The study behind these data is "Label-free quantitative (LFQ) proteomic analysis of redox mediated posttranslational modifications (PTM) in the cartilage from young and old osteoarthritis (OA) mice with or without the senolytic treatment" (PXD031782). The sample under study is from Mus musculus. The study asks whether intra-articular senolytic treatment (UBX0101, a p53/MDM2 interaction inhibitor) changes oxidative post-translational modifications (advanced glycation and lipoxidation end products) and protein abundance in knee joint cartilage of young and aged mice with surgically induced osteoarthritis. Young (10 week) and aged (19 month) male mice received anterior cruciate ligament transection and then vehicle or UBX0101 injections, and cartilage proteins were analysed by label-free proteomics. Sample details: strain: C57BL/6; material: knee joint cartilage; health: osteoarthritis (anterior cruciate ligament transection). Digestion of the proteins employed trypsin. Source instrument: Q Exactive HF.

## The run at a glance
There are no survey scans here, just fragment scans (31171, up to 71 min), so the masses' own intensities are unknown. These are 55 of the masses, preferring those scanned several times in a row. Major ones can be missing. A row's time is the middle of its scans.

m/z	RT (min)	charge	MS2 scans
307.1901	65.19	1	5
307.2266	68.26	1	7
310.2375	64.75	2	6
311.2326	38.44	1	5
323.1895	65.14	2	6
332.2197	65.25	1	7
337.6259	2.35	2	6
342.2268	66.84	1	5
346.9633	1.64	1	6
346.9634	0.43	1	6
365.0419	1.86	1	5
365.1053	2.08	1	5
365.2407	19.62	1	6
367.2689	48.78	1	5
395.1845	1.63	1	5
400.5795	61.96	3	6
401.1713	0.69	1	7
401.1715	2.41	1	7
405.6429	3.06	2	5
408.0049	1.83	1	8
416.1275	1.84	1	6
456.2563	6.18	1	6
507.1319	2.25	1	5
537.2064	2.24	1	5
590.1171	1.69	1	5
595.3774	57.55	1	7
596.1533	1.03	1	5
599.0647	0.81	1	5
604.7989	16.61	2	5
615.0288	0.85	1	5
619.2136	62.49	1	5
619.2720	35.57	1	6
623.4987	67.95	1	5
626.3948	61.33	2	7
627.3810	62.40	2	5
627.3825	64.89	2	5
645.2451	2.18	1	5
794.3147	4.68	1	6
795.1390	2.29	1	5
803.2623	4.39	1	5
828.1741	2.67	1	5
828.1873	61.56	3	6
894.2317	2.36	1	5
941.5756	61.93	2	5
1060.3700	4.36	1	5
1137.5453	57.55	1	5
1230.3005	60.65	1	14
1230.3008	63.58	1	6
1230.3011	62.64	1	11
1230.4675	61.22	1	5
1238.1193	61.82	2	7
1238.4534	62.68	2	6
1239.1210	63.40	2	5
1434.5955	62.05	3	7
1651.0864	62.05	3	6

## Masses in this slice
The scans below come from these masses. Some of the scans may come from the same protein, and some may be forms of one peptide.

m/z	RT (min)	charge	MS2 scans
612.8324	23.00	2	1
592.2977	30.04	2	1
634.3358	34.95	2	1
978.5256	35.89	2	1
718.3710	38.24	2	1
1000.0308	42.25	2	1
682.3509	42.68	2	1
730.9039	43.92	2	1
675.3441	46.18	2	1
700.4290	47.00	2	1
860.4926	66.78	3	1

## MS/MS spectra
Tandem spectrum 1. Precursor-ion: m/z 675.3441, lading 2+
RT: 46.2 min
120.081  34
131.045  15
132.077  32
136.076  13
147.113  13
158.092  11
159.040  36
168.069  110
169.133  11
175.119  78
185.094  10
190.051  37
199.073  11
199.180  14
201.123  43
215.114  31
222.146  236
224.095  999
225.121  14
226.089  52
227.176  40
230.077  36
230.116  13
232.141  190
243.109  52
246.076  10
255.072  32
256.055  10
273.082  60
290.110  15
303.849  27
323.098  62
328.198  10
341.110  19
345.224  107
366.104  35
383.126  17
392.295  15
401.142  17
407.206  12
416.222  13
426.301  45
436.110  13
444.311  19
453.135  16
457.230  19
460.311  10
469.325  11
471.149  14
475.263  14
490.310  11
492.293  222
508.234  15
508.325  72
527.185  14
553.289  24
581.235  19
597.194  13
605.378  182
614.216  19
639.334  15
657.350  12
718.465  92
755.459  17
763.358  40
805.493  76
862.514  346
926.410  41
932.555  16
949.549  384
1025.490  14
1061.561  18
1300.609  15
Potential peptides:
1) [Carbamyl]-DNQSGSLLFIGR 85%
Interpreted peaks: y1 = 175.119, y2 = 232.141, y3 = 345.224, y4 = 492.293, y5 = 605.378, y6 = 718.465, y7 = 805.493, y8 = 862.514, y9 = 949.549, b1 = 159.040, b2 = 273.082, b3 = 401.142, y1-NH3 = 158.092, y2-NH3 = 215.114, y3-NH3 = 328.198, y4-NH3 = 475.263, b2-H2O = 255.072, b2-NH3 = 256.055, b4-NH3 = 471.149, b5-H2O = 527.185, b6-H2O = 614.216, a1 = 131.045, int LL-CO = 199.180, int SL = 201.123, int LL = 227.176, int NQ = 243.109, F immonium = 120.081

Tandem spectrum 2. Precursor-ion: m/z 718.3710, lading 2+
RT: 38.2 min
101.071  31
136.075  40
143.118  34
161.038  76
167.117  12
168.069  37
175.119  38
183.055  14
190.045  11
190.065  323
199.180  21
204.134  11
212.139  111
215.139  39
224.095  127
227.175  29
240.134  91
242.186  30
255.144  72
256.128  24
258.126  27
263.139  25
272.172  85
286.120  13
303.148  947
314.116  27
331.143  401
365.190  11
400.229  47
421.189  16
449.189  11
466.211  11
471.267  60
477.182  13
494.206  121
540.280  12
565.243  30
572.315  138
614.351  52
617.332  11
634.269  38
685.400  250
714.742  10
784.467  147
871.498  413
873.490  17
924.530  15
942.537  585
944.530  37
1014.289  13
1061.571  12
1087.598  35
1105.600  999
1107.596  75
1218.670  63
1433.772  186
Potential peptides:
1) [Carbamidomethyl]-C[Carbamidomethyl]LYASVLTAQPR 55%
Interpreted peaks: y1 = 175.119, y2 = 272.172, y3 = 400.229, y4 = 471.267, y5 = 572.315, y6 = 685.400, y7 = 784.467, y8 = 871.498, y9 = 942.537, y10 = 1105.600, b2 = 331.143, b3 = 494.206, b4 = 565.243, y2-NH3 = 255.144, y9-H2O = 924.530, y10-H2O = 1087.598, b5-H2O = 634.269, a1 = 190.065, a2 = 303.148, a3 = 466.211, int LT = 215.139, Q immonium = 101.071, Y immonium = 136.075

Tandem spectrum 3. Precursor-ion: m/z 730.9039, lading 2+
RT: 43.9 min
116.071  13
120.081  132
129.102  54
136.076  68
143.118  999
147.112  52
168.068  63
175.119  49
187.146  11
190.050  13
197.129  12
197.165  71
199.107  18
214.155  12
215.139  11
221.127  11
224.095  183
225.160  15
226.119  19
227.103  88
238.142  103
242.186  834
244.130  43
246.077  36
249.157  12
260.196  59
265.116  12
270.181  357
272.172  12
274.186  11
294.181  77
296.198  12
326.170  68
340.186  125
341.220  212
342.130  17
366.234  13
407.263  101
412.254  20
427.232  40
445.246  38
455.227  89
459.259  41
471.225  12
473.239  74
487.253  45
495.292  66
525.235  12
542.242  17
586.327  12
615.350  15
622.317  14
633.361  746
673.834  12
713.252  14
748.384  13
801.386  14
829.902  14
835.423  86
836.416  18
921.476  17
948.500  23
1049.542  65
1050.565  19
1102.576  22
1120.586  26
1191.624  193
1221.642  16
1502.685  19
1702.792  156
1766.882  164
Potential peptides:
1) [Carbamidomethyl]-IVAATLSDPELFK 70%
Interpreted peaks: y1 = 147.112, y2 = 294.181, y3 = 407.263, y5 = 633.361, y6 = 748.384, y7 = 835.423, y8 = 948.500, y9 = 1049.542, y10 = 1120.586, y11 = 1191.624, b2 = 270.181, b3 = 341.220, b4 = 412.254, y1-H2O = 129.102, y5-H2O = 615.350, y10-H2O = 1102.576, b5-H2O = 495.292, a1 = 143.118, a2 = 242.186, int TL-CO = 187.146, int TL-H2O = 197.129, int PE-CO = 199.107, int TL = 215.139, int AAT-H2O = 226.119, int PE = 227.103, int AAT = 244.130, int PEL = 340.186, int DPE = 342.130, int PELF = 487.253, F immonium = 120.081

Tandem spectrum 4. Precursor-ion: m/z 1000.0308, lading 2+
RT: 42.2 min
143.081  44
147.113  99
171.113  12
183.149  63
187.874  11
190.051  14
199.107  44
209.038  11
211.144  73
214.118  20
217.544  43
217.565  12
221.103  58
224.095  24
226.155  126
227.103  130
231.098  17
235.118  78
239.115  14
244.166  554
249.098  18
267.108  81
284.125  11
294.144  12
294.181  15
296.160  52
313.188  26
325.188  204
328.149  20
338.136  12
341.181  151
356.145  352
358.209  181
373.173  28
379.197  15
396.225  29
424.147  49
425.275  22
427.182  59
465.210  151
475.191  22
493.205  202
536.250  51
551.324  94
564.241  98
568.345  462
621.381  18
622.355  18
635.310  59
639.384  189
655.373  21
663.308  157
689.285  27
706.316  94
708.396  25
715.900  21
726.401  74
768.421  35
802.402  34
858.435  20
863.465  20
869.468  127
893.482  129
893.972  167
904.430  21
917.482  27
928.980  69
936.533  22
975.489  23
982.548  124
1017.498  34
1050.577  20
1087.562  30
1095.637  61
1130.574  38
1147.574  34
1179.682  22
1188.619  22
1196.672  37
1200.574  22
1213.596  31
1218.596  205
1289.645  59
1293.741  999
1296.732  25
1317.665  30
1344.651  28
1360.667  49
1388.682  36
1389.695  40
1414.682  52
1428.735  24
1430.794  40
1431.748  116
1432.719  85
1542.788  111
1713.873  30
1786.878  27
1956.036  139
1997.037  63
Potential peptides:
1) [Carbamyl]-VAPEEHPTLLTEAPLNPK 90%
Interpreted peaks: y1 = 147.113, y2 = 244.166, y3 = 358.209, y5 = 568.345, y6 = 639.384, y7 = 768.421, y8 = 869.468, y9 = 982.548, y10 = 1095.637, y11 = 1196.672, y12 = 1293.741, y13 = 1430.794, y13 2+ = 715.900, y16 2+ = 893.482, y17 2+ = 928.980, b1 = 143.081, b2 = 214.118, b6 = 706.316, b8 = 904.430, b9 = 1017.498, b10 = 1130.574, b12 = 1360.667, y2-H2O = 226.155, y3-NH3 = 341.181, y5-NH3 = 551.324, y6-NH3 = 622.355, y11-NH3 = 1179.682, y14-NH3 = 1542.788, int PT-CO = 171.113, int PL-CO = 183.149, int PT = 199.107, int PL = 211.144, int PE = 227.103, int TE = 231.098, int HP = 235.118, int EH-CO = 239.115, int EH-H2O = 249.098, int EH = 267.108, int PLN = 325.188, int PEE-H2O = 338.136, int PEE = 356.145, int APLN = 396.225, int PTLL = 425.275, int APEE = 427.182, int EHPT = 465.210, int PEEH = 493.205

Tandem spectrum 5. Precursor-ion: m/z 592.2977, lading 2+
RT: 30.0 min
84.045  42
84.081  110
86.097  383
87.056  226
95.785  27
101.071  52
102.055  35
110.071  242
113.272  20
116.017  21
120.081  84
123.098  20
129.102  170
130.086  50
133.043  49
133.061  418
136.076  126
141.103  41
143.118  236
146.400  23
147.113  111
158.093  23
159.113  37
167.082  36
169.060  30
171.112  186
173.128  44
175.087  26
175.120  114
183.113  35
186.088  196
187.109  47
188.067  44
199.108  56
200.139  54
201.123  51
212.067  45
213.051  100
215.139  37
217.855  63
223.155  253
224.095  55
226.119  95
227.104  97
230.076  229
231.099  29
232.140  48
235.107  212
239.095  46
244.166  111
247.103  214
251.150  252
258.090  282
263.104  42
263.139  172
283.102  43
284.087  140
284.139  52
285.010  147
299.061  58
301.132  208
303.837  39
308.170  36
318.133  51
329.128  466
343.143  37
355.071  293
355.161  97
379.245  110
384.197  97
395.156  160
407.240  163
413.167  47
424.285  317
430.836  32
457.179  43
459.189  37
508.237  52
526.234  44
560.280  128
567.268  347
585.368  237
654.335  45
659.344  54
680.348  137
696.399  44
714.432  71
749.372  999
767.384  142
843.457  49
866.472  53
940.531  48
Potential peptides:
1) HIGVC[Carbamidomethyl]ISVANN 50%
2) HLGVC[Carbamidomethyl]ISVANN 50%
Interpreted peaks for the first candidate: y1 = 133.061, y2 = 247.103, b2 = 251.150, b3 = 308.170, b4 = 407.240, b5 = 567.268, b5 2+ = 284.139, b6 = 680.348, b7 = 767.384, b7 2+ = 384.197, y2-NH3 = 230.076, b7-H2O = 749.372, a2 = 223.155, a4 = 379.245, L/I immonium = 86.097, N immonium = 87.056, H immonium = 110.071, C(cam) immonium = 133.043

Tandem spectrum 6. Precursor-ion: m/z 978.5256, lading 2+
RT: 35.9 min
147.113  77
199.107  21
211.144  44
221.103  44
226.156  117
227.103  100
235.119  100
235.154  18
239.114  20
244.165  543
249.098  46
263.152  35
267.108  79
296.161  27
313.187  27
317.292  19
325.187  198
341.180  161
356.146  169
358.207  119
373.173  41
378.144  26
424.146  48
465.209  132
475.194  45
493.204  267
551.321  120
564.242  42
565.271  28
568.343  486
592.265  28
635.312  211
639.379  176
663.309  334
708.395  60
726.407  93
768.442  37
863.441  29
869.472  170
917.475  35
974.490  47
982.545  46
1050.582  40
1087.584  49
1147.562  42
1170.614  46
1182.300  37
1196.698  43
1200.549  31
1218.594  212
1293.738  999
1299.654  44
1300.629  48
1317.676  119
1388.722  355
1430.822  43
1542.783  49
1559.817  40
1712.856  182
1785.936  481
Relative to scan 4, this peptide measures about 43.01 Da lighter. Shared peaks include that scan's y3, y5, y6, y8, y9, y11, y12 and y13. Shifted by that mass: that scan's b6 to 663.309, b9 to 974.490, b10 to 1087.584, b12 to 1317.676.
Potential peptides:
1) VAPEEHPTLLTEAPLNPK 99%
Interpreted peaks: y1 = 147.113, y2 = 244.165, y3 = 358.207, y5 = 568.343, y6 = 639.379, y8 = 869.472, y9 = 982.545, y11 = 1196.698, y12 = 1293.738, y13 = 1430.822, y14 = 1559.817, y16 = 1785.936, b6 = 663.309, b9 = 974.490, b10 = 1087.584, b12 = 1317.676, b13 = 1388.722, b16 = 1712.856, y2-H2O = 226.156, y3-NH3 = 341.180, y5-NH3 = 551.321, b11-H2O = 1170.614, b12-H2O = 1299.654, a6 = 635.312, int PT = 199.107, int PL = 211.144, int PE = 227.103, int HP = 235.119, int EH-CO = 239.114, int EH-H2O = 249.098, int EH = 267.108, int PLN = 325.187, int PEE = 356.146, int EHPT = 465.209, int PEEH = 493.204

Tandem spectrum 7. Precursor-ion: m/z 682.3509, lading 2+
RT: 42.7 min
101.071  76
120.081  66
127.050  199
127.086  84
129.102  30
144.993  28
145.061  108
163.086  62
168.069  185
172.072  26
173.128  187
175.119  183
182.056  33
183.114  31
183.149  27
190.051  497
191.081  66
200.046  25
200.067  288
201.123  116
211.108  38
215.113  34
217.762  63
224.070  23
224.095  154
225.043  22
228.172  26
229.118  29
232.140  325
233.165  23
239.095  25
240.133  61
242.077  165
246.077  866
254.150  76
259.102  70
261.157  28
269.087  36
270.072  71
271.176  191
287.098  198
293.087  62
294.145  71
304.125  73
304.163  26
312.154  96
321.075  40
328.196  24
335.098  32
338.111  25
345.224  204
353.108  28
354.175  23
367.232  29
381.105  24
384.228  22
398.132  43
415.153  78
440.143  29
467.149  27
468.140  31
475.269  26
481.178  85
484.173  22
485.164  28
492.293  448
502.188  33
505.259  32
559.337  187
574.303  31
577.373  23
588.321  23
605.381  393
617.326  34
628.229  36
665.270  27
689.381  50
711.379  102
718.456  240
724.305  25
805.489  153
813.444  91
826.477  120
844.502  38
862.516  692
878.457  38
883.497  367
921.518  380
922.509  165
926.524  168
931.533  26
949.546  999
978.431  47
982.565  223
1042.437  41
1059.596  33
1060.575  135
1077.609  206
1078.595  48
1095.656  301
Potential peptides:
1) [Carbamidomethyl]-DNQSGSLLFIGR 50%
2) D[Carbamidomethyl]NQSGSLLFIGR 10%
Interpreted peaks for the first candidate: y1 = 175.119, y2 = 232.140, y3 = 345.224, y4 = 492.293, y5 = 605.381, y6 = 718.456, y7 = 805.489, y8 = 862.516, y9 = 949.546, y9 2+ = 475.269, y10 = 1077.609, b2 = 287.098, b3 = 415.153, b4 = 502.188, y2-NH3 = 215.113, y3-NH3 = 328.196, y8-H2O = 844.502, y9-H2O = 931.533, y10-H2O = 1059.596, y10-NH3 = 1060.575, b2-H2O = 269.087, b2-NH3 = 270.072, b3-NH3 = 398.132, b4-H2O = 484.173, b4-NH3 = 485.164, b6-H2O = 628.229, a1 = 145.061, a2 = 259.102, int SL-CO = 173.128, int SL-H2O = 183.114, int SL = 201.123, int LF-CO = 233.165, int LF = 261.157, Q immonium = 101.071, F immonium = 120.081

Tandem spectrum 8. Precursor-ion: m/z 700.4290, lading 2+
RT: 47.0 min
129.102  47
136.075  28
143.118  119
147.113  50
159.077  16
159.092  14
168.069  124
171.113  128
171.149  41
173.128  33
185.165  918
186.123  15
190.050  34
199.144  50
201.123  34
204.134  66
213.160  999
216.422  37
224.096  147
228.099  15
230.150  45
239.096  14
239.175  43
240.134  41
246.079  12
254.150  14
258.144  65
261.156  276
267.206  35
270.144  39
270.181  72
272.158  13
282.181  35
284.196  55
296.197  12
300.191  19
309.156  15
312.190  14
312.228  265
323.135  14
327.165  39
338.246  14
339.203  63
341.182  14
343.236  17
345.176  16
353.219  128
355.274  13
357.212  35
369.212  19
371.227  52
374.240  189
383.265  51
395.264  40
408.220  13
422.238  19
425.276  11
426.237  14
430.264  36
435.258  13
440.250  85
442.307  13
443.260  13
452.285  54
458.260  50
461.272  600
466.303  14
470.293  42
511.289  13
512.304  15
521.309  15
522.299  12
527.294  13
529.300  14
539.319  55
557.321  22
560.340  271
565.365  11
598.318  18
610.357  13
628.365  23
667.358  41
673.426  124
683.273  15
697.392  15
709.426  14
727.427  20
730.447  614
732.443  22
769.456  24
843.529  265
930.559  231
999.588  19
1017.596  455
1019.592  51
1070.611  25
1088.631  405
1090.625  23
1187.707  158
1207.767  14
Potential peptides:
1) LVVASSLGLVSLGGK 99%
Interpreted peaks: y1 = 147.113, y2 = 204.134, y3 = 261.156, y4 = 374.240, y5 = 461.272, y6 = 560.340, y7 = 673.426, y8 = 730.447, y9 = 843.529, y10 = 930.559, y11 = 1017.596, y12 = 1088.631, y13 = 1187.707, b2 = 213.160, b3 = 312.228, b4 = 383.265, b5 = 470.293, y1-H2O = 129.102, y2-H2O = 186.123, y4-NH3 = 357.212, y5-H2O = 443.260, y11-H2O = 999.588, y12-H2O = 1070.611, b5-H2O = 452.285, b6-H2O = 539.319, b8-H2O = 709.426, a2 = 185.165, int VA-CO = 143.118, int AS = 159.077, int VA = 171.113, int VV-CO = 171.149, int SL-CO = 173.128, int VV = 199.144, int SL = 201.123, int VAS-H2O = 240.134, int VAS = 258.144, int VVA = 270.181, int LVS-H2O = 282.181, int LGL = 284.196, int LVS = 300.191, int VASS = 345.176, int SLGL = 371.227

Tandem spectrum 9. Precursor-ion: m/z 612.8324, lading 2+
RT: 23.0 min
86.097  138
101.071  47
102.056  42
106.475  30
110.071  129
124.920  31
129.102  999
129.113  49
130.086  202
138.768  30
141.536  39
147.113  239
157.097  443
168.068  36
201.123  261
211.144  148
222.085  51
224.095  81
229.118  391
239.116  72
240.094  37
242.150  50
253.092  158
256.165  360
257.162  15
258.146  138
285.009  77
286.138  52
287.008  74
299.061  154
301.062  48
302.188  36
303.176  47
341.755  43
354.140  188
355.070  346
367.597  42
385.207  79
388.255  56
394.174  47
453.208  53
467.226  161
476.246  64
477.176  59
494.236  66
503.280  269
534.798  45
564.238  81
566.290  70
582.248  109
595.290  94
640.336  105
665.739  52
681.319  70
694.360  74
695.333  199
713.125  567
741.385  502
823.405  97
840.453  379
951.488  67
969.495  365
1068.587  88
Potential peptides:
1) GVVEVTHDLQK 99%
Interpreted peaks: y1 = 147.113, y3 = 388.255, y4 = 503.280, y5 = 640.336, y6 = 741.385, y7 = 840.453, y8 = 969.495, b2 = 157.097, b3 = 256.165, b4 = 385.207, y1-NH3 = 130.086, y2-H2O = 257.162, y2-NH3 = 258.146, y8-H2O = 951.488, y8-H2O 2+ = 476.246, a2 = 129.102, int VT = 201.123, int VE = 229.118, int LQ = 242.150, int HD = 253.092, int THD = 354.140, int VTHD = 453.208, int EVTH = 467.226, int HDLQ = 494.236, L/I immonium = 86.097, Q immonium = 101.071, E immonium = 102.056, H immonium = 110.071

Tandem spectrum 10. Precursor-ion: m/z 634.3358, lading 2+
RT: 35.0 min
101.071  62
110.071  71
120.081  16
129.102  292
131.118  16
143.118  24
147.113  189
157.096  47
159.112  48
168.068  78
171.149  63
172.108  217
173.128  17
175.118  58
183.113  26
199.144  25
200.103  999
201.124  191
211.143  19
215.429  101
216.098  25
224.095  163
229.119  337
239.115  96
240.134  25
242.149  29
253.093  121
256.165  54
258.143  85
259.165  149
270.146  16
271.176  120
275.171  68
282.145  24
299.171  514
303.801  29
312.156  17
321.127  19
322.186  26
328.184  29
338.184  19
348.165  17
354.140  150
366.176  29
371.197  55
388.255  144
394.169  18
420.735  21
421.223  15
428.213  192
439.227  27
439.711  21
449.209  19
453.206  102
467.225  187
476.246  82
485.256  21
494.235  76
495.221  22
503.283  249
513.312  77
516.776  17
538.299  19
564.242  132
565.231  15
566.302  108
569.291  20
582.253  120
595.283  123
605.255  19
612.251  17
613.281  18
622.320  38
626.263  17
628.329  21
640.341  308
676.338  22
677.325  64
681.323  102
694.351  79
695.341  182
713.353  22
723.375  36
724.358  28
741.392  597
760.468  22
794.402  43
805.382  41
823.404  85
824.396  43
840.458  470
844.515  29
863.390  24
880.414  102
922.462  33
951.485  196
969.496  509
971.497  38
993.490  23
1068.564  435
Against scan 9, this peptide measures about 43.01 Da heavier. Recurring here: scan 9's y1, y3, y4, y5, y6, y7 and y8. Shifted by that mass: that scan's b2 to 200.103, b3 to 299.171, b4 to 428.213.
Potential peptides:
1) [Carbamyl]-GVVEVTHDLQK 85%
Interpreted peaks: y1 = 147.113, y2 = 275.171, y3 = 388.255, y4 = 503.283, y5 = 640.341, y6 = 741.392, y6 2+ = 371.197, y7 = 840.458, y7 2+ = 420.735, y8 = 969.496, y8 2+ = 485.256, y9 = 1068.564, b2 = 200.103, b3 = 299.171, b4 = 428.213, b6 = 628.329, b8 = 880.414, b9 = 993.490, y1-H2O = 129.102, y2-NH3 = 258.143, y6-H2O = 723.375, y6-NH3 = 724.358, y8-H2O = 951.485, y8-H2O 2+ = 476.246, a2 = 172.108, a3 = 271.176, int VV-CO = 171.149, int VT-CO = 173.128, int VT-H2O = 183.113, int VV = 199.144, int VT = 201.124, int VE = 229.119, int TH = 239.115, int LQ = 242.149, int HD = 253.093, int VVE = 328.184, int VTH = 338.184, int THD = 354.140, int HDL = 366.176, int VTHD = 453.206, int EVTH = 467.225, int HDLQ = 494.235, Q immonium = 101.071, H immonium = 110.071

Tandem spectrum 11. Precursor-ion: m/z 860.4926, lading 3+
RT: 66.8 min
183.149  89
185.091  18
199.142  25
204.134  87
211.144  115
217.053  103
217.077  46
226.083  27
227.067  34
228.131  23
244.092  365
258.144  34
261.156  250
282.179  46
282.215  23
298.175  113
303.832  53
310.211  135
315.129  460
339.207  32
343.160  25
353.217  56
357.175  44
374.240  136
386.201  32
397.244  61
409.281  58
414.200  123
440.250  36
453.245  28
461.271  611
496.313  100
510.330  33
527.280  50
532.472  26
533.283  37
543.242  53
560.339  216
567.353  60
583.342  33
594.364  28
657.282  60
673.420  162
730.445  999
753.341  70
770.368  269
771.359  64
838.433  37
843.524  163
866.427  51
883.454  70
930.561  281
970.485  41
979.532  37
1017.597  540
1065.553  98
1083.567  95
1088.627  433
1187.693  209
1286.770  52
Against scan 8, this peptide measures about 1179.61 Da heavier. Shared peaks include scan 8's y6, y7, y8, y9, y10, y11, y12 and y13.
Potential peptides:
1) DQAVENILLSPLVVASSLGLVSLGGK 99%
Interpreted peaks: y2 = 204.134, y3 = 261.156, y4 = 374.240, y5 = 461.271, y6 = 560.339, y7 = 673.420, y8 = 730.445, y9 = 843.524, y10 = 930.561, y11 = 1017.597, y12 = 1088.627, y13 = 1187.693, y14 = 1286.770, b2 = 244.092, b3 = 315.129, b4 = 414.200, b5 = 543.242, b6 = 657.282, b7 = 770.368, b8 = 883.454, b10 = 1083.567, b2-H2O = 226.083, b2-NH3 = 227.067, b7-NH3 = 753.341, b8-NH3 = 866.427, b10-H2O = 1065.553, a4 = 386.201, int PL-CO = 183.149, int SP = 185.091, int VV = 199.142, int PL = 211.144, int VAS = 258.144, int LSP = 298.175, int PLV = 310.211, int VEN = 343.160, int ENI = 357.175, int SPLV = 397.244, int PLVV = 409.281, int PLVVAS = 567.353

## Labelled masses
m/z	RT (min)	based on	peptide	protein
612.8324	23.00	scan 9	GVVEVTHDLQK	Serpinh1
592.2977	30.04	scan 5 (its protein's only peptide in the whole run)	HIGVC[Carbamidomethyl]ISVANN (I or L uncertain)	Syncrip (rests on one peptide)
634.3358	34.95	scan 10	[Carbamyl]-GVVEVTHDLQK	Serpinh1
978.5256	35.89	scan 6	VAPEEHPTLLTEAPLNPK	Acta1 (or a close relative)
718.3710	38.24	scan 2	[Carbamidomethyl]-C[Carbamidomethyl]LYASVLTAQPR (uncertain)	Eef2, if the peptide is right
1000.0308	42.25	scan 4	[Carbamyl]-VAPEEHPTLLTEAPLNPK	Acta1 (or a close relative)
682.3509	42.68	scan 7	[Carbamidomethyl]-DNQSGSLLFIGR (only a guess)	Serpinh1, if the peptide is right
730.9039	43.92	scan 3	[Carbamidomethyl]-IVAATLSDPELFK (uncertain)	Got1, if the peptide is right
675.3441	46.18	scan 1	[Carbamyl]-DNQSGSLLFIGR	Serpinh1
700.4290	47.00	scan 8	LVVASSLGLVSLGGK	Serpinh1
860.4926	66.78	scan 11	DQAVENILLSPLVVASSLGLVSLGGK	Serpinh1

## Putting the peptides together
- Scans 1, 8, 9, 10 and 11: 4 peptides of Serpin H1 (Serpinh1, P19324). These scans cover residues 60-85, 308-318 and 393-404 of its 417 residues. Scan 7 may belong here too.